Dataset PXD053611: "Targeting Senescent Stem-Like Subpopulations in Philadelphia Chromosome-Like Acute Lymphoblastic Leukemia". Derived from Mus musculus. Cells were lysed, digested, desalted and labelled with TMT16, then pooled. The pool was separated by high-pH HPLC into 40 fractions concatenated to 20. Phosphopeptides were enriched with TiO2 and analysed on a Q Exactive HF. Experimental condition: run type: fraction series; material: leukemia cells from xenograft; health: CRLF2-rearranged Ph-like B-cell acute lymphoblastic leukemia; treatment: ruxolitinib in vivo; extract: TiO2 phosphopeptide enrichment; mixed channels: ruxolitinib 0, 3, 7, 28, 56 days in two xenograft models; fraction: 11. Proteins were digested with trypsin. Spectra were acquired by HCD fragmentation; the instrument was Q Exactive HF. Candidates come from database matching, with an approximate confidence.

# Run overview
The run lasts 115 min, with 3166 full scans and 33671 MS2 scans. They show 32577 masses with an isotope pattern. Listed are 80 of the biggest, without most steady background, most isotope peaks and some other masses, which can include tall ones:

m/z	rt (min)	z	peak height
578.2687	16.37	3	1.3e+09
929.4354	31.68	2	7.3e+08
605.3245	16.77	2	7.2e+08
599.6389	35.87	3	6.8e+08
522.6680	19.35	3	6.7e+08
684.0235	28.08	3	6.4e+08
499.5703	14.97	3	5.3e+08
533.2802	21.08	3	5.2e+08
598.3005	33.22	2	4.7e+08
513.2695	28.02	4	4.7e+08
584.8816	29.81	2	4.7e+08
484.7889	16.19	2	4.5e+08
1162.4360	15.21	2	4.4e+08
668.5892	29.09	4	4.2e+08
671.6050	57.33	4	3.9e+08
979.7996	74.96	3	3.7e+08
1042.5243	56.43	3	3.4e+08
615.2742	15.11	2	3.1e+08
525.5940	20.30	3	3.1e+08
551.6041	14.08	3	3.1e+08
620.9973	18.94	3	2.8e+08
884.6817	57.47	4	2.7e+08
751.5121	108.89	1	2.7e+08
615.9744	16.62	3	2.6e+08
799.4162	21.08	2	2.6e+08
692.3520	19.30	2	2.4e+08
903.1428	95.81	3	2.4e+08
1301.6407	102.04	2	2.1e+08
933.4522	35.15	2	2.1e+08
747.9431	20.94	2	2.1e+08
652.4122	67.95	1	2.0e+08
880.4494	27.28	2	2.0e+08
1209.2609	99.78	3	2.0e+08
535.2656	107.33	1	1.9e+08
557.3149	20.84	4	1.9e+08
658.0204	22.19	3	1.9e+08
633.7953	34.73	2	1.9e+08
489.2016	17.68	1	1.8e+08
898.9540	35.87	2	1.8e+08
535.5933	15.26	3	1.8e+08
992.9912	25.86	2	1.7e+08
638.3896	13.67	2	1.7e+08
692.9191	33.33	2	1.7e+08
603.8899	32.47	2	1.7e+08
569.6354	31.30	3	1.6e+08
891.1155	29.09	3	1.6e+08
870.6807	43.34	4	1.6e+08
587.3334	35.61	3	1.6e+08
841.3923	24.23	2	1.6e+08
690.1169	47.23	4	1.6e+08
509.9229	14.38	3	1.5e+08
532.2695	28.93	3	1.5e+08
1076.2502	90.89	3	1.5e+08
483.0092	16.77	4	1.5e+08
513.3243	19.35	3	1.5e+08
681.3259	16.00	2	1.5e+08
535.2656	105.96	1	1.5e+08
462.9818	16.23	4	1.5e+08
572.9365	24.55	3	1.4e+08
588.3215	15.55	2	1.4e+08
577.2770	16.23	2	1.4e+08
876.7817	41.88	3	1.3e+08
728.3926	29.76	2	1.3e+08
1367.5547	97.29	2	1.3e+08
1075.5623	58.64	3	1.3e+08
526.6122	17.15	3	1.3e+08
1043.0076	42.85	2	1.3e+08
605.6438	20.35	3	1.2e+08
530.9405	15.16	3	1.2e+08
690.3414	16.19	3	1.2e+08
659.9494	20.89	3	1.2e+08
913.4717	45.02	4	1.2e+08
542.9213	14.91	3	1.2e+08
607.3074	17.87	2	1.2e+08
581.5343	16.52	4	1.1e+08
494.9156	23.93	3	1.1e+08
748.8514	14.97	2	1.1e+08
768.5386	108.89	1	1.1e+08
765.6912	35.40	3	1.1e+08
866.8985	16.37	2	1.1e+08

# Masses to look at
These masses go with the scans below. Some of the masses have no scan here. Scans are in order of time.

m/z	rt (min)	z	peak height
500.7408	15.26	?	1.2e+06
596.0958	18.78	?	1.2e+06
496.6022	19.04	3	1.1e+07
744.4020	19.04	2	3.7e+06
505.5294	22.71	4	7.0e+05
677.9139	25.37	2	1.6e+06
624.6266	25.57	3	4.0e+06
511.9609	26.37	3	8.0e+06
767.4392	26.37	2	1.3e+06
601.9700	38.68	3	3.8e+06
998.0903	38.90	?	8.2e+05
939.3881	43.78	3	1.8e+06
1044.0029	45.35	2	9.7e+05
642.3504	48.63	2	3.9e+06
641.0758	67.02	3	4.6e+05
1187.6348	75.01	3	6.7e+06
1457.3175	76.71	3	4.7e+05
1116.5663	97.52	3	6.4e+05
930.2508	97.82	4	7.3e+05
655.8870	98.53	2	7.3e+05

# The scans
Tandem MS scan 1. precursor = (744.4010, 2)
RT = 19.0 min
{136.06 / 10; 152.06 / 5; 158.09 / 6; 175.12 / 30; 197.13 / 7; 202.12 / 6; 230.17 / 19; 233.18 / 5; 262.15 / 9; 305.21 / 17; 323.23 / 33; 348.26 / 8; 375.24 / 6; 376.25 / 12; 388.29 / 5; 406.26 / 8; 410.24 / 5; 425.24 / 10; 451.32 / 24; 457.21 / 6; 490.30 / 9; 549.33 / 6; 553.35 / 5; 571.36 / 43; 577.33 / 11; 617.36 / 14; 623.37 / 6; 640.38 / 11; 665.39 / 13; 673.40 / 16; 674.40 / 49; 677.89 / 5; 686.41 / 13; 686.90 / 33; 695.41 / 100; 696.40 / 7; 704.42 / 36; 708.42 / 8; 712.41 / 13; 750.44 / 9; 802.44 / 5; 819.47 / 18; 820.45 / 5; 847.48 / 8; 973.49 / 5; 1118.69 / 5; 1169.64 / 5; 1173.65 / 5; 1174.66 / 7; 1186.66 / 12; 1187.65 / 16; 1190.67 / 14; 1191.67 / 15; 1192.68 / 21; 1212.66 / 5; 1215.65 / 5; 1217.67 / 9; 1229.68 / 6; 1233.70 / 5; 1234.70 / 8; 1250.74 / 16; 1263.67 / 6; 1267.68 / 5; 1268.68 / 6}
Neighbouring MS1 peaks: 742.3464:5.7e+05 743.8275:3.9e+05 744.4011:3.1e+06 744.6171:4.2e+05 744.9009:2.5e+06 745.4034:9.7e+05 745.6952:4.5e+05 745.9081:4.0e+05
Fragment matches: 175.12 = y1, 262.15 = y2, 375.24 = y3, 571.36 = y5, 406.26 = b1, 750.44 = b4, 158.09 = y1-NH3, 553.35 = y5-H2O, 640.38 = y6-H3PO4, 819.47 = b5-H3PO4, 410.24 = b5-H3PO4++, 695.41 = parent-H3PO4++, 305.21 = intact tag
Sequence: (tmtpro)-TTSRS(ph)PVLSR
ID confidence: 99%

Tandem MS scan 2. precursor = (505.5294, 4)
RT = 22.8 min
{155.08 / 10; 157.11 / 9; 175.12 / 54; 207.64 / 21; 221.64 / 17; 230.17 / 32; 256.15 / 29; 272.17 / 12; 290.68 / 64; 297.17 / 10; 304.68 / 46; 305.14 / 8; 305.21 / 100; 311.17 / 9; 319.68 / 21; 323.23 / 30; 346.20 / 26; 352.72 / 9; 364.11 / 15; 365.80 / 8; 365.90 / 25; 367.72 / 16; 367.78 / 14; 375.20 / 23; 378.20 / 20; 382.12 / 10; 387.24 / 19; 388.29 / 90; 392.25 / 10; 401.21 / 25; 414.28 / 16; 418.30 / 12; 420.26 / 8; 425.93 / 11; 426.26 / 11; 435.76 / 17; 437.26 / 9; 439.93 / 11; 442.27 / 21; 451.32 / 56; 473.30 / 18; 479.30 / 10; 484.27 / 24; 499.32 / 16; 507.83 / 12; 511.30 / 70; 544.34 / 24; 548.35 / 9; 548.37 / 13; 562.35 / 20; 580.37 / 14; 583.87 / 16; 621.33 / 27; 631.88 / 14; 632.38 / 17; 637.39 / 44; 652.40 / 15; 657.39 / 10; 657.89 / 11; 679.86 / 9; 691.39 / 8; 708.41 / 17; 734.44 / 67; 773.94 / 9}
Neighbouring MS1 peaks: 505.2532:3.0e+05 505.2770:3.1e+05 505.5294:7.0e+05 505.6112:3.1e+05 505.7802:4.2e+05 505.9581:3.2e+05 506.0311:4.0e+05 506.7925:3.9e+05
Fragment matches: 451.32 = y1, 580.37 = y2, 637.39 = y3, 734.44 = y4, 367.72 = y4++, 583.87 = y5++, 657.39 = y6++, 442.27 = b1, 221.64 = b1++, 305.14 = b2++, 562.35 = y2-H2O, 511.30 = b2-H3PO4, 256.15 = b2-H3PO4++, 304.68 = b3-H3PO4++, 378.20 = b4-H3PO4++, 414.28 = a1, 305.21 = intact tag, 657.89 = y6++ M+1
Sequence: (tmtpro)-HS(ph)PM(ox)K(tmtpro)PGEK(tmtpro)
ID confidence: 99%

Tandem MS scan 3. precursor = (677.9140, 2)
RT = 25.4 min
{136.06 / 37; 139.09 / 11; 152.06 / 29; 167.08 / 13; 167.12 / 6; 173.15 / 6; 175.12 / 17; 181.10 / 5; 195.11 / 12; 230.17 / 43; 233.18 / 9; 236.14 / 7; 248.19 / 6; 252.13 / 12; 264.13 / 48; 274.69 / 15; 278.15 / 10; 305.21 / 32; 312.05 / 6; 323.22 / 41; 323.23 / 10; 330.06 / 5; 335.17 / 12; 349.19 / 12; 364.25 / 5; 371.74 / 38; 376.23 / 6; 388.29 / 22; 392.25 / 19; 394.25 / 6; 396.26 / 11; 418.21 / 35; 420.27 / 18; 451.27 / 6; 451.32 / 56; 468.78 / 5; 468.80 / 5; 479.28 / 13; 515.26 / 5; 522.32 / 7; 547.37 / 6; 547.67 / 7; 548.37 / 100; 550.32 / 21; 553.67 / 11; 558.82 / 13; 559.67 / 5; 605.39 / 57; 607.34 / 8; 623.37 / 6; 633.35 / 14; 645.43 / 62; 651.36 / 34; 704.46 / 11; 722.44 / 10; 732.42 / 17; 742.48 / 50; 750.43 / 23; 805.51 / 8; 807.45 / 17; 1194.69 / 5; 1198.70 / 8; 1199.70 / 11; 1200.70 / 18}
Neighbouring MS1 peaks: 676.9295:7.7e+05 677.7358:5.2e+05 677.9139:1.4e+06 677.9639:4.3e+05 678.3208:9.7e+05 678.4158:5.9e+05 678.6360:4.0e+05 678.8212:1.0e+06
Fragment matches: 451.32 = y1, 548.37 = y2, 605.39 = y3, 704.46 = y4, 805.51 = y5, 392.25 = b1, 479.28 = b2, 550.32 = b3, 651.36 = b4, 750.43 = b5, 807.45 = b6, 394.25 = y5-H2O++, 633.35 = b4-H2O, 732.42 = b5-H2O, 364.25 = a1, 522.32 = a3, 623.37 = a4, 722.44 = a5, 305.21 = intact tag
Sequence: (tmtpro)-SSATVGPK(tmtpro)
ID confidence: 99%

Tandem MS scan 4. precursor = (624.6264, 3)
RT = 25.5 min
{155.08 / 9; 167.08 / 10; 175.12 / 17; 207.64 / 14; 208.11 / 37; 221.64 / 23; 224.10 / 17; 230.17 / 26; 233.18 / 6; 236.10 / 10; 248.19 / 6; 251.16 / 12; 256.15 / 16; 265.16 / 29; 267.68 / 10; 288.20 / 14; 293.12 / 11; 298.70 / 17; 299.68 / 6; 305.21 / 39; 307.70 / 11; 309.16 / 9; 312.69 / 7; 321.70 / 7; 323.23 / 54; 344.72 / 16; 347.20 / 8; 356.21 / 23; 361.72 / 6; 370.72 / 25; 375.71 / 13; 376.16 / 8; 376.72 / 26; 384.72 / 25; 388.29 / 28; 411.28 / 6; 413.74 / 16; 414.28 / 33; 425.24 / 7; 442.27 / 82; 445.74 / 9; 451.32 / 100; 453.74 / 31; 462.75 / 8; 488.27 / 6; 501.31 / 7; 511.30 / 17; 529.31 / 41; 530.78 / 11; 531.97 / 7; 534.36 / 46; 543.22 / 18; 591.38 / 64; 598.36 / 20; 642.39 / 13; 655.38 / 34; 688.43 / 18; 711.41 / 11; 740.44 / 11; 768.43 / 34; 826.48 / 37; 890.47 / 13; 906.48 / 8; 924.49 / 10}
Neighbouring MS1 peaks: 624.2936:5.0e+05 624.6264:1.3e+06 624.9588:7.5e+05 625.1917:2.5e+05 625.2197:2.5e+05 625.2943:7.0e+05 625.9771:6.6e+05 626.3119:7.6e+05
Fragment matches: 451.32 = y1, 598.36 = y2, 299.68 = y2++, 655.38 = y3, 376.72 = y4++, 442.27 = b1, 221.64 = b1++, 529.31 = b2, 265.16 = b2++, 642.39 = b3, 321.70 = b3++, 534.36 = y2-CH4SO, 267.68 = y2-CH4SO++, 591.38 = y3-CH4SO, 688.43 = y4-CH4SO, 344.72 = y4-CH4SO++, 511.30 = b2-H2O, 256.15 = b2-H2O++, 312.69 = b3-H2O++, 711.41 = b4-H3PO4, 356.21 = b4-H3PO4++, 768.43 = b5-H3PO4, 384.72 = b5-H3PO4++, 414.28 = a1, 501.31 = a2, 155.08 = internal-PG, 305.21 = intact tag
Sequence: (tmtpro)-HSLS(ph)GSS(ph)PGM(ox)K(tmtpro)
ID confidence: 75%
Also possible: (tmtpro)-HSLS(ph)GS(ph)SPGM(ox)K(tmtpro), 25%
The peaks do not settle the modification site.

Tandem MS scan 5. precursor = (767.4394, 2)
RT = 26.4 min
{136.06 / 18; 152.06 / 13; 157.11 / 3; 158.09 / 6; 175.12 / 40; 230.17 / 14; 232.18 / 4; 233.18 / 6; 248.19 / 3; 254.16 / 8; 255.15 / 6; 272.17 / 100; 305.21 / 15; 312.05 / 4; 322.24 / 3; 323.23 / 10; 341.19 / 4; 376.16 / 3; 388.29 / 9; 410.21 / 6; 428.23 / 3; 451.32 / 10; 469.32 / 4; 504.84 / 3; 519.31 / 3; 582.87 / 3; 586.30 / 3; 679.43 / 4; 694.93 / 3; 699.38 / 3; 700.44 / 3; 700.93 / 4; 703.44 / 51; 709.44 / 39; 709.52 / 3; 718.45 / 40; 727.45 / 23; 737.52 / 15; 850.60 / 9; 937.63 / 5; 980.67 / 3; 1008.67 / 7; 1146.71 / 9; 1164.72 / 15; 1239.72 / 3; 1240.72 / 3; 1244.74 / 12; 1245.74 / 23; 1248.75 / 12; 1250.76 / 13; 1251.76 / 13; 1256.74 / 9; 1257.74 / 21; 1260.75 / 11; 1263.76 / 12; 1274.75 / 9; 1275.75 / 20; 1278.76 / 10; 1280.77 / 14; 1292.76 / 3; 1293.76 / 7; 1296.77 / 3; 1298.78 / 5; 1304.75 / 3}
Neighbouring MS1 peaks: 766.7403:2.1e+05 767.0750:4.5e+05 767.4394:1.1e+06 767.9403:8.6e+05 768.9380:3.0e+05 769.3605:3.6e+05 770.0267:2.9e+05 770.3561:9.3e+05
Fragment matches: 175.12 = y1, 272.17 = y2, 737.52 = b1, 850.60 = b2, 937.63 = b3, 1008.67 = b4, 504.84 = b4++, 157.11 = y1-H2O, 158.09 = y1-NH3, 254.16 = y2-H2O, 255.15 = y2-NH3, 341.19 = y3-H3PO4, 428.23 = y4-H3PO4, 586.30 = y6-H3PO4, 699.38 = y7-H3PO4, 1164.72 = b6-H3PO4, 582.87 = b6-H3PO4++, 709.52 = a1, 980.67 = a4, 718.45 = parent-H3PO4++, 305.21 = intact tag
Sequence: (tmtpro)-K(tmtpro)LSASS(ph)PR
ID confidence: 98%

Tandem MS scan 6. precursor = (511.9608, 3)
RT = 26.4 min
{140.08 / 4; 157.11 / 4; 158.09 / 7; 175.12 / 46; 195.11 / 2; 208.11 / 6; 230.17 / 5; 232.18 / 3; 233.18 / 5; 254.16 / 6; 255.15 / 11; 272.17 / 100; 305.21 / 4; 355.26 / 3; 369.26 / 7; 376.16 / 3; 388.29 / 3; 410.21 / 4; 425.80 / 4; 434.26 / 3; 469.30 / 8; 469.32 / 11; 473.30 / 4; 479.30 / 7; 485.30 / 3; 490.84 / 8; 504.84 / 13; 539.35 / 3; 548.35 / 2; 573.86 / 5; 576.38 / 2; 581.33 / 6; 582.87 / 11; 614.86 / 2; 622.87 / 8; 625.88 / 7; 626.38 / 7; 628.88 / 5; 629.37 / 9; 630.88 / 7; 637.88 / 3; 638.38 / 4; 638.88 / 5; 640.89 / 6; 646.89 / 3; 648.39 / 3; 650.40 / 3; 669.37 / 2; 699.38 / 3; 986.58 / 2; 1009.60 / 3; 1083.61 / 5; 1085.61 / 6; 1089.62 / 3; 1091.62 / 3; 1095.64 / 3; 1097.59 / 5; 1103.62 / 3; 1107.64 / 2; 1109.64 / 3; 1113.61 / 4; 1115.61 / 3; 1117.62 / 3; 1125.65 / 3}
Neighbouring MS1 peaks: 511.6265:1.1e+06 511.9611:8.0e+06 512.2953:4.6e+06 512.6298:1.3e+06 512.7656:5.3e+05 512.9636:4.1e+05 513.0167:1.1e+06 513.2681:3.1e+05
Same neutral mass as scan 5, at another charge and at about the same time. Shared peaks include scan 5's b4++, y1 and y2.
Fragment matches: 175.12 = y1, 272.17 = y2, 369.26 = b1++, 425.80 = b2++, 469.32 = b3++, 504.84 = b4++, 548.35 = b5++, 157.11 = y1-H2O, 158.09 = y1-NH3, 254.16 = y2-H2O, 255.15 = y2-NH3, 699.38 = y7-H3PO4, 539.35 = b5-H2O++, 582.87 = b6-H3PO4++, 479.30 = parent-H3PO4+++, 305.21 = intact tag
Sequence: (tmtpro)-K(tmtpro)LSASS(ph)PR
ID confidence: 95%

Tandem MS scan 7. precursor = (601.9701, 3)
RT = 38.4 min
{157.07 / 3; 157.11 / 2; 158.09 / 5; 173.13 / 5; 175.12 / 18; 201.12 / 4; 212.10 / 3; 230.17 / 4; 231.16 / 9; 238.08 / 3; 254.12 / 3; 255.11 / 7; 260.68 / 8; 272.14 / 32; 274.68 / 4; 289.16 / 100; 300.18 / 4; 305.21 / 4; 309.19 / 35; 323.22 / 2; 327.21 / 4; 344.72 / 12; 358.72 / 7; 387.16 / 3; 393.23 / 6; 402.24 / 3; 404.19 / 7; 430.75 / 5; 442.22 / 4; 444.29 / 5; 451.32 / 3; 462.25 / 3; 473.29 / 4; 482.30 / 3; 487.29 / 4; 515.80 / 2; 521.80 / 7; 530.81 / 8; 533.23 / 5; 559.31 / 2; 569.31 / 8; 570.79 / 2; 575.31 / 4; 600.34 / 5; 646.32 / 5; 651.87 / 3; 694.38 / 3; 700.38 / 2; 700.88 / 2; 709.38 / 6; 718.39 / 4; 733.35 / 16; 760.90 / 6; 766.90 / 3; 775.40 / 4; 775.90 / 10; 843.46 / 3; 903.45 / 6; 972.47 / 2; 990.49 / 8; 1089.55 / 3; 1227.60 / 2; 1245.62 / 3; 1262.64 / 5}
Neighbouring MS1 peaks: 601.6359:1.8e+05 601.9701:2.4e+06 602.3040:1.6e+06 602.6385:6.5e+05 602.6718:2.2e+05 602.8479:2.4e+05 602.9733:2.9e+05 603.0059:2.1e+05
Fragment matches: 175.12 = y1, 289.16 = y2, 404.19 = y3, 533.23 = y4, 646.32 = y5, 733.35 = y6, 903.45 = y8, 990.49 = y9, 1089.55 = y10, 231.16 = b1++, 274.68 = b2++, 157.11 = y1-H2O, 158.09 = y1-NH3, 272.14 = y2-NH3, 387.16 = y3-NH3, 972.47 = y9-H2O, 309.19 = b3-H3PO4++, 358.72 = b4-H3PO4++, 402.24 = b5-H3PO4++, 442.22 = b5-H2O++, 430.75 = b6-H3PO4++, 487.29 = b7-H3PO4++, 530.81 = b8-H3PO4++, 570.79 = b8-H2O++, 651.87 = b10-H3PO4++, 709.38 = b11-H3PO4++, 569.31 = parent-H3PO4+++, 173.13 = internal-IS-CO, 201.12 = internal-IS, 305.21 = intact tag
Sequence: (tmtpro)-RSS(ph)VSGISLEDNR
ID confidence: 95%

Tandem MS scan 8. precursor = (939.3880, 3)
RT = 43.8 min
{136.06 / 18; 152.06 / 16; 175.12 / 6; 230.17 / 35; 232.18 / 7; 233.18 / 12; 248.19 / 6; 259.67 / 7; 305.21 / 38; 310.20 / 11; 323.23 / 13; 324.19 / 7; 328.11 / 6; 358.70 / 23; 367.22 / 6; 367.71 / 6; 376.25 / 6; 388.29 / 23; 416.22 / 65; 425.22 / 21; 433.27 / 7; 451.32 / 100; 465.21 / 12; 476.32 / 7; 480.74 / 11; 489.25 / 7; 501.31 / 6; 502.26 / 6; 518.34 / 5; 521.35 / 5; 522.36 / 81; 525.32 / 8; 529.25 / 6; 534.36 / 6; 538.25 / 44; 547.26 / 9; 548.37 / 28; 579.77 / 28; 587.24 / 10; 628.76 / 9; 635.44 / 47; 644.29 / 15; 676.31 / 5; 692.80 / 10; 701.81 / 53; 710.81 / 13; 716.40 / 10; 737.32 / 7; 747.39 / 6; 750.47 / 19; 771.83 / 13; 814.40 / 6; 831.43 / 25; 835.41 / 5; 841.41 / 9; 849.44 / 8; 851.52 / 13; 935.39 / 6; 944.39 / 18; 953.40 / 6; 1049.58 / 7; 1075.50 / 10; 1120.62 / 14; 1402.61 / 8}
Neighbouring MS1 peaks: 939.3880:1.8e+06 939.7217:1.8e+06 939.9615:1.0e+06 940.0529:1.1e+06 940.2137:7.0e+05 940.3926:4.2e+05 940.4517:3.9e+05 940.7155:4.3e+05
Fragment matches: 451.32 = y1, 522.36 = y2, 635.44 = y3, 750.47 = y4, 851.52 = y5, 518.34 = b2, 259.67 = b2++, 324.19 = b3++, 465.21 = b5++, 587.24 = b7++, 1049.58 = y7-H3PO4, 1120.62 = y8-H3PO4, 501.31 = b2-NH3, 716.40 = b4-H3PO4, 358.70 = b4-H3PO4++, 831.43 = b5-H3PO4, 416.22 = b5-H3PO4++, 480.74 = b6-H3PO4++, 1075.50 = b7-H3PO4, 538.25 = b7-H3PO4++, 628.76 = b8-H3PO4++, 305.21 = intact tag
Sequence: (tmtpro)-GRES(ph)DEDT(ph)EDAS(ph)ETDLAK(tmtpro)
ID confidence: 98%

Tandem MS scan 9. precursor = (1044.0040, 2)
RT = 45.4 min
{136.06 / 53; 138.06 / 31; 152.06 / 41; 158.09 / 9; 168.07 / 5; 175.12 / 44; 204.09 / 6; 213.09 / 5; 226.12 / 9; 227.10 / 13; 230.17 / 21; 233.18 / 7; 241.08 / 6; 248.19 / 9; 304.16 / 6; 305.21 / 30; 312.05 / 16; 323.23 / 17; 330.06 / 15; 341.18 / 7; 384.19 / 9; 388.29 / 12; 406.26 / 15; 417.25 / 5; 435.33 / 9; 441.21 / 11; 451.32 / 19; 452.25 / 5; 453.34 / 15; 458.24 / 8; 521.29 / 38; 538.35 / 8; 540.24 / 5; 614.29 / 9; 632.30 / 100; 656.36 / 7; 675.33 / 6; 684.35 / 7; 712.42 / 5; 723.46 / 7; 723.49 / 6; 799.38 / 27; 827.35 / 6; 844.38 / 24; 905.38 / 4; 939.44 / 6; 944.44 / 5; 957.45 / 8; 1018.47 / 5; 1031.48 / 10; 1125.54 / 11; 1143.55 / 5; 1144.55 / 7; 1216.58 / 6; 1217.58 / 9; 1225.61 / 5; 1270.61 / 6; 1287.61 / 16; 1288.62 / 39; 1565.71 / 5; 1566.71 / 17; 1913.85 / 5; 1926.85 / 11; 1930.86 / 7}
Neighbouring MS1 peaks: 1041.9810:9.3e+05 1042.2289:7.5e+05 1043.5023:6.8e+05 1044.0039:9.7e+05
Fragment matches: no ion series assigned
Sequence: unidentified

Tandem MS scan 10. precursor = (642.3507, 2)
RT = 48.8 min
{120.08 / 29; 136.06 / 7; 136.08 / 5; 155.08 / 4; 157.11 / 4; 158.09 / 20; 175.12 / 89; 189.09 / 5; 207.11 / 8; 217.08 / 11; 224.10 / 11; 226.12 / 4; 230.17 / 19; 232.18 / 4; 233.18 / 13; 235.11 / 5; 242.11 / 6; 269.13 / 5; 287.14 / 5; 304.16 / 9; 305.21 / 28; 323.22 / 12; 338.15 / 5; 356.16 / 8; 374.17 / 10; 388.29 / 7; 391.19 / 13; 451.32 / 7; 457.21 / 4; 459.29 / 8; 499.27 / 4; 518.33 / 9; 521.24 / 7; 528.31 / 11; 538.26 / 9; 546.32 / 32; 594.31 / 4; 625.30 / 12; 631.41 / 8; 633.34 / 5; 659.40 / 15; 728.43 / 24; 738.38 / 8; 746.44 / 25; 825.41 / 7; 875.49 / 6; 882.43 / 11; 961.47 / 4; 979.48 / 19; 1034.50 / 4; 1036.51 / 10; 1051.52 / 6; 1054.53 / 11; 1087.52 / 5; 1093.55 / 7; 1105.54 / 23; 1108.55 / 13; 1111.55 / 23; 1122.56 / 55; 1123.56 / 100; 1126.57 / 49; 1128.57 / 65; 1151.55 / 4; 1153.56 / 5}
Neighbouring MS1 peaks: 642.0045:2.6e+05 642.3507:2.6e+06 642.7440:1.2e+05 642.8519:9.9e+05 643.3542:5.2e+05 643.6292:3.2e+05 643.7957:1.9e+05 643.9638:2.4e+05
Fragment matches: 175.12 = y1, 304.16 = y2, 391.19 = y3, 538.26 = y4, 625.30 = y5, 738.38 = y6, 825.41 = y7, 882.43 = y8, 459.29 = b2, 546.32 = b3, 659.40 = b4, 746.44 = b5, 157.11 = y1-H2O, 158.09 = y1-NH3, 287.14 = y2-NH3, 374.17 = y3-NH3, 521.24 = y4-NH3, 528.31 = b3-H2O, 728.43 = b5-H2O, 875.49 = b6-H2O, 518.33 = a3, 631.41 = a4, 633.34 = parent-H2O++, 120.08 = Imm-F, 305.21 = intact tag
Sequence: (tmtpro)-PGSLSFSER
ID confidence: 99%

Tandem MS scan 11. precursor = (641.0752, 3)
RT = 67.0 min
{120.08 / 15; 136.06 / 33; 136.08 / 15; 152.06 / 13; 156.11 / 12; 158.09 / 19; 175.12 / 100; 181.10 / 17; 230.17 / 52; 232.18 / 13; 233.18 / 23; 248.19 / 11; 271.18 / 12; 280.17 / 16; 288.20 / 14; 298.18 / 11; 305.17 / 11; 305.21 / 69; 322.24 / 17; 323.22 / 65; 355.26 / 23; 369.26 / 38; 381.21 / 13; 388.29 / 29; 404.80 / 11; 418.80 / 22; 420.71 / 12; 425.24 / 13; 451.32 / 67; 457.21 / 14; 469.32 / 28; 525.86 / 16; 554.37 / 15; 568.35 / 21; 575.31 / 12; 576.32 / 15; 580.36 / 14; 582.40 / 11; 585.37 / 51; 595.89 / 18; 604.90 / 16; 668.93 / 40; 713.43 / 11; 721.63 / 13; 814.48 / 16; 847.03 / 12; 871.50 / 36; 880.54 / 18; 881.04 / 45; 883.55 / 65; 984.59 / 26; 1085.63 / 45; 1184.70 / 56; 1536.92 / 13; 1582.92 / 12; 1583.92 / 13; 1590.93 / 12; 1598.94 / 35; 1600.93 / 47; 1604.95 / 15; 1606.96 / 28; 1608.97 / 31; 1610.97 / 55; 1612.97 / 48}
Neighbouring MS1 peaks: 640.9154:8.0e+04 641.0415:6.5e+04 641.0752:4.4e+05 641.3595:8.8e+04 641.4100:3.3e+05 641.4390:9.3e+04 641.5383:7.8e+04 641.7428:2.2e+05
Fragment matches: 175.12 = y1, 288.20 = y2, 585.37 = y5, 713.43 = y6, 814.48 = y7, 871.50 = y8, 984.59 = y9, 1085.63 = y10, 1184.70 = y11, 369.26 = b1++, 418.80 = b2++, 469.32 = b3++, 525.86 = b4++, 554.37 = b5++, 604.90 = b6++, 668.93 = b7++, 158.09 = y1-NH3, 271.18 = y2-NH3, 568.35 = y5-NH3, 595.89 = b6-H2O++, 280.17 = internal-PTV-H2O, 298.18 = internal-PTV, 305.21 = intact tag
Sequence: (tmtpro)-K(tmtpro)VTLGTQPTVLR
ID confidence: 99%

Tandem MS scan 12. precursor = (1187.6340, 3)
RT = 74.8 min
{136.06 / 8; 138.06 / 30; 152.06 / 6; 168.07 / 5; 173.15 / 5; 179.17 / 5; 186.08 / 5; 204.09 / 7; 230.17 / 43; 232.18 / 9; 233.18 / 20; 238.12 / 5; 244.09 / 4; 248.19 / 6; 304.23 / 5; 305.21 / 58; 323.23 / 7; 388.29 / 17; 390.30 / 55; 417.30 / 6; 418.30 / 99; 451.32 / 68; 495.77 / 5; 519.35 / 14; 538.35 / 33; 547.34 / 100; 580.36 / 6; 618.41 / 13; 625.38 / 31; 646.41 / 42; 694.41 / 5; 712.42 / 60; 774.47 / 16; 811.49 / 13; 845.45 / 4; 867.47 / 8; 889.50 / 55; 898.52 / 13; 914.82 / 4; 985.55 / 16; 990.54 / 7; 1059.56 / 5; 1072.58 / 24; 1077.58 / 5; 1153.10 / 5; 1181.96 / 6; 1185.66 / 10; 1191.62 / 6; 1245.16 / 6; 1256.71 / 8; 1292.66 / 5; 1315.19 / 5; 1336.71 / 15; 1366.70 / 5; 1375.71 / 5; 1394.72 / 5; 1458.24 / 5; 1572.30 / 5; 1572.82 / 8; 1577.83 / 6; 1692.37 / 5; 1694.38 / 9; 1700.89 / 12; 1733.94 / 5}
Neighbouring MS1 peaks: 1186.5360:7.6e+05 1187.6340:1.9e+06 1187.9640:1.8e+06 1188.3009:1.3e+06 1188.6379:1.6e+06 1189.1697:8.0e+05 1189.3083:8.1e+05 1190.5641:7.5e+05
Fragment matches: 451.32 = y1, 538.35 = y2, 625.38 = y3, 712.42 = y4, 811.49 = y5, 898.52 = y6, 985.55 = y7, 1072.58 = y8, 1185.66 = y9, 1256.71 = y10, 1336.71 = y25++, 1458.24 = y27++, 1572.30 = y29++, 418.30 = b1, 547.34 = b2, 646.41 = b3, 774.47 = b4, 889.50 = b5, 990.54 = b6, 1077.58 = b7, 1191.62 = b9, 1292.66 = b10, 1577.83 = b13, 1733.94 = b14, 867.47 = b14++, 1153.10 = b20++, 1245.16 = b22++, 1375.71 = b25++, 694.41 = y4-H2O, 1059.56 = b7-H2O, 1366.70 = b25-H2O++, 390.30 = a1, 519.35 = a2, 618.41 = a3, 1181.96 = parent-NH3+++, 244.09 = internal-QD, 305.21 = intact tag
Sequence: (tmtpro)-IEVQDTSGGTTALRPSASTQALSSSVSSSK(tmtpro)
ID confidence: 99%

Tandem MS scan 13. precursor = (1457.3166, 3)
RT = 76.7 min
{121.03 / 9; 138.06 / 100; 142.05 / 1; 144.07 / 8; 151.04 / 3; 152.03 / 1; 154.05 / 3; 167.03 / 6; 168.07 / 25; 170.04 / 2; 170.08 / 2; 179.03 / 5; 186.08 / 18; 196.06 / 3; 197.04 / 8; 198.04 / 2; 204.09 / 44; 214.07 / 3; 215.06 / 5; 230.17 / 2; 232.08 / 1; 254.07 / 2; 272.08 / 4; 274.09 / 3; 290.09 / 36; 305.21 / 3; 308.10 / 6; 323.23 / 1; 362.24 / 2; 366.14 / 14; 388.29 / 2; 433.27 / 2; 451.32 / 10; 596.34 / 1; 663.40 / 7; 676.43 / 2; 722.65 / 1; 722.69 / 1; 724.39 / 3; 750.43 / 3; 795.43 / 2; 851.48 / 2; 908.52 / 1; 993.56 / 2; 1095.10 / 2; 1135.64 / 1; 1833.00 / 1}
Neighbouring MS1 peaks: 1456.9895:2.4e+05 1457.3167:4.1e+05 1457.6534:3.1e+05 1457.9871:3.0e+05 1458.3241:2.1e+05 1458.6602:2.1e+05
Fragment matches: 451.32 = y1, 663.40 = y3, 750.43 = y4, 851.48 = y5, 362.24 = b1, 433.27 = b2, 596.34 = b3, 724.39 = b4, 795.43 = b5, 908.52 = b6, 1135.64 = b8, 138.06 = oxonium HexNAc fragment, 144.07 = oxonium HexNAc fragment, 168.07 = oxonium HexNAc-2H2O, 186.08 = oxonium HexNAc-H2O, 204.09 = oxonium HexNAc, 274.09 = oxonium NeuAc-H2O, 366.14 = oxonium HexHexNAc, 993.56 = Y0++, 1095.10 = Y1++, 305.21 = intact tag
Sequence: (tmtpro)-GAYQALNLTSPDK(tmtpro) carrying about 2384 Da of N-glycan of unsettled composition
ID confidence: 90%

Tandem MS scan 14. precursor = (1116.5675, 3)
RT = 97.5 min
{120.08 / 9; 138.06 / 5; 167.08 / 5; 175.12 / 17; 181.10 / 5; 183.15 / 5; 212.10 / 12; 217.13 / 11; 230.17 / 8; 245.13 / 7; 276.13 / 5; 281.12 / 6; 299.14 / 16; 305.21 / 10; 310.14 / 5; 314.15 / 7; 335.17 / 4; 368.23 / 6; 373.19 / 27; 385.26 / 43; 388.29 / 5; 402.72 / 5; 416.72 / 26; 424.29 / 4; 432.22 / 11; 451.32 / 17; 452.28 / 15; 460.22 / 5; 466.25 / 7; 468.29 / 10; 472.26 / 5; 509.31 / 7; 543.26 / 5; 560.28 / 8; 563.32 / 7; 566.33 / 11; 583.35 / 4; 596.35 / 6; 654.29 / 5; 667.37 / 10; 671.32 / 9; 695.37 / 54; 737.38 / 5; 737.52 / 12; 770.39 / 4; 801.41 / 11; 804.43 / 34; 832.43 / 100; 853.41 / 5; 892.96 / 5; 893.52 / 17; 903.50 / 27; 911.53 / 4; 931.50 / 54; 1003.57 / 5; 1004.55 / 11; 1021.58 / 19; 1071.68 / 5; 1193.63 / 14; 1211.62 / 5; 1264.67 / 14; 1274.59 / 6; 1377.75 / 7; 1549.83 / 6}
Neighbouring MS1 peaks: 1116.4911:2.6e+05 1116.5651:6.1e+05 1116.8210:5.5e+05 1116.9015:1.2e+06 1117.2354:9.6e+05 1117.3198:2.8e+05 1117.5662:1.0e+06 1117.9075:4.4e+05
Fragment matches: 175.12 = y1, 385.26 = y3, 560.28 = y9++, 452.28 = b1, 509.31 = b2, 566.33 = b3, 695.37 = b4, 832.43 = b5, 416.72 = b5++, 931.50 = b6, 466.25 = b6++, 737.38 = b11++, 801.41 = b12++, 368.23 = y3-NH3, 468.29 = y4-H3PO4, 596.35 = y5-H3PO4, 893.52 = y8-H3PO4, 1021.58 = y9-H3PO4, 1193.63 = y11-H3PO4, 1274.59 = y11-NH3, 1264.67 = y12-H3PO4, 1377.75 = y13-H3PO4, 1549.83 = y15-H3PO4, 1211.62 = b9-H2O, 424.29 = a1, 667.37 = a4, 804.43 = a5, 903.50 = a6, 212.10 = internal-PN, 217.13 = internal-PF-CO, 245.13 = internal-PF, 276.13 = internal-FQ, 281.12 = internal-PNS-H2O, 299.14 = internal-PNS, 373.19 = internal-PFQ, 460.22 = internal-SPFQ, 472.26 = internal-PFQV, 543.26 = internal-PNSPF, 671.32 = internal-PNSPFQ, 120.08 = Imm-F, 305.21 = intact tag
Sequence: (tmtpro)-FGGEHVPNSPFQVTALAGDQPTVQT(ph)PLR
ID confidence: 99%

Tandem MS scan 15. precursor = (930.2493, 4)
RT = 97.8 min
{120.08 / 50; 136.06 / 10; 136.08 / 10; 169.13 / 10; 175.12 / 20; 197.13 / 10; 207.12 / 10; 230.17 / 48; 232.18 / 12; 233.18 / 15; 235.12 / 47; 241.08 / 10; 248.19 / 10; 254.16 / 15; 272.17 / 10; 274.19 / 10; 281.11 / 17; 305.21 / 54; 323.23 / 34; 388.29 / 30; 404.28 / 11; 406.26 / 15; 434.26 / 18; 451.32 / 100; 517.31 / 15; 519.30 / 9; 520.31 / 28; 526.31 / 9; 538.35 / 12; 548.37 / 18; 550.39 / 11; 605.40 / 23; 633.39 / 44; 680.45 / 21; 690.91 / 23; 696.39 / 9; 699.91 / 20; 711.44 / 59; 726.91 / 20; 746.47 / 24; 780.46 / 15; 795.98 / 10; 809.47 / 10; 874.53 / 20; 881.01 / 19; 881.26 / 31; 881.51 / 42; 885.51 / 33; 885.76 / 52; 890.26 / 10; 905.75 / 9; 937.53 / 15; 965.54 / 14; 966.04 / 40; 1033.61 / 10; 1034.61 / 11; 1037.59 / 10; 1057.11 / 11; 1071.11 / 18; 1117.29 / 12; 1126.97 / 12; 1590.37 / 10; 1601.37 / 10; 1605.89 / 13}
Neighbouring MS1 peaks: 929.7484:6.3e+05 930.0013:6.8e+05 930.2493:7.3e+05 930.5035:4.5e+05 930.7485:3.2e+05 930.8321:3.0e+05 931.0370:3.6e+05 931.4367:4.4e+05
Fragment matches: 451.32 = y1, 711.44 = y3, 406.26 = b1, 520.31 = b2, 633.39 = b3, 746.47 = b4, 874.53 = b5, 1037.59 = b6, 726.91 = b10++, 780.46 = y4-H3PO4, 1033.61 = y6-H3PO4, 517.31 = y6-H3PO4++, 690.91 = y9-H3PO4++, 795.98 = y11-H3PO4++, 965.54 = b15-H3PO4++, 605.40 = a3, 136.08 = Imm-Y, 305.21 = intact tag, 966.04 = b15-H3PO4++ M+1, 1034.61 = y6-H3PO4 M+1
Sequence: (tmtpro)-TNILQYASTRPPTLS(ph)PIPHIPRS(ph)PYK(tmtpro) picked at isotope +2
ID confidence: 90%
Also possible: (tmtpro)-TNILQYASTRPPT(ph)LSPIPHIPRS(ph)PYK(tmtpro) picked at isotope +2, 5%
The peaks do not settle the modification site.

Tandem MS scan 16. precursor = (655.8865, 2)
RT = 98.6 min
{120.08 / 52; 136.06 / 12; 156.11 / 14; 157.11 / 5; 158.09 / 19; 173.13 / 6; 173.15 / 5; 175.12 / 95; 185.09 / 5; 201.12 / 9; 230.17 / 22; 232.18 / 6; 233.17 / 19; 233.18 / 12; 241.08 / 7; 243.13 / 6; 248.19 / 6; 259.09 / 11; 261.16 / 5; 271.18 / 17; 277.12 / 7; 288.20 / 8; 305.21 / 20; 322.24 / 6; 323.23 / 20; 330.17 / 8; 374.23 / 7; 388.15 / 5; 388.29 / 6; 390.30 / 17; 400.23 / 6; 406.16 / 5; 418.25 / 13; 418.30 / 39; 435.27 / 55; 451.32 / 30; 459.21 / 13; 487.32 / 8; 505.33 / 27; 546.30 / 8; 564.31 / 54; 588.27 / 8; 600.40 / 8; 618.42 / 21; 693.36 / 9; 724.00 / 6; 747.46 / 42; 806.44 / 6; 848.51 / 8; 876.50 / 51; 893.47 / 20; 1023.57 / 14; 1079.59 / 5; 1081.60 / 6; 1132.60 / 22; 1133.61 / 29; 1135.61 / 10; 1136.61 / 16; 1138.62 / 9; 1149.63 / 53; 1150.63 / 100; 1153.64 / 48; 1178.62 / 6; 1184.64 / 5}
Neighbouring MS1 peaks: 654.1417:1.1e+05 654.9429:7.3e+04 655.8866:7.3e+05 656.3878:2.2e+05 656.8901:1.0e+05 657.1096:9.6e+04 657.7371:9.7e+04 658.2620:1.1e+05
Fragment matches: 175.12 = y1, 288.20 = y2, 435.27 = y3, 564.31 = y4, 693.36 = y5, 806.44 = y6, 893.47 = y7, 418.30 = b1, 505.33 = b2, 618.42 = b3, 747.46 = b4, 876.50 = b5, 1023.57 = b6, 157.11 = y1-H2O, 158.09 = y1-NH3, 271.18 = y2-NH3, 418.25 = y3-NH3, 546.30 = y4-H2O, 487.32 = b2-H2O, 600.40 = b3-H2O, 390.30 = a1, 848.51 = a5, 173.13 = internal-SL-CO, 201.12 = internal-SL, 233.17 = internal-FI-CO, 241.08 = internal-EE-H2O, 243.13 = internal-LE, 259.09 = internal-EE, 261.16 = internal-FI, 277.12 = internal-EF, 330.17 = internal-SLE, 388.15 = internal-EEF-H2O, 406.16 = internal-EEF, 459.21 = internal-SLEE, 120.08 = Imm-F, 305.21 = intact tag
Sequence: (tmtpro)-LSLEEFIR
ID confidence: 99%

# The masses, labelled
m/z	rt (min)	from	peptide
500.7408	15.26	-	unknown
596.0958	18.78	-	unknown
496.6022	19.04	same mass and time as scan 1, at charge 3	(tmtpro)-TTSRS(ph)PVLSR
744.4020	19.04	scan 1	(tmtpro)-TTSRS(ph)PVLSR
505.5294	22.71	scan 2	(tmtpro)-HS(ph)PM(ox)K(tmtpro)PGEK(tmtpro)
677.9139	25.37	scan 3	(tmtpro)-SSATVGPK(tmtpro)
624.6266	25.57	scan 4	(tmtpro)-HSLS(ph)GSS(ph)PGM(ox)K(tmtpro) (site uncertain)
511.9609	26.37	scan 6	(tmtpro)-K(tmtpro)LSASS(ph)PR
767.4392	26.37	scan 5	(tmtpro)-K(tmtpro)LSASS(ph)PR
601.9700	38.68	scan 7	(tmtpro)-RSS(ph)VSGISLEDNR
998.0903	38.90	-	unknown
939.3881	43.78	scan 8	(tmtpro)-GRES(ph)DEDT(ph)EDAS(ph)ETDLAK(tmtpro)
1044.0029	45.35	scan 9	unknown
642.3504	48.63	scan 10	(tmtpro)-PGSLSFSER
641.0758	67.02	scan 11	(tmtpro)-K(tmtpro)VTLGTQPTVLR
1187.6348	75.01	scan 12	(tmtpro)-IEVQDTSGGTTALRPSASTQALSSSVSSSK(tmtpro)
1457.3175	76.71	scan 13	(tmtpro)-GAYQALNLTSPDK(tmtpro) with an N-glycan of about 2384 Da, composition not settled
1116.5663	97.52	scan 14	(tmtpro)-FGGEHVPNSPFQVTALAGDQPTVQT(ph)PLR
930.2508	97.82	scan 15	(tmtpro)-TNILQYASTRPPTLS(ph)PIPHIPRS(ph)PYK(tmtpro) picked at isotope +2 (site uncertain)
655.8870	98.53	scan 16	(tmtpro)-LSLEEFIR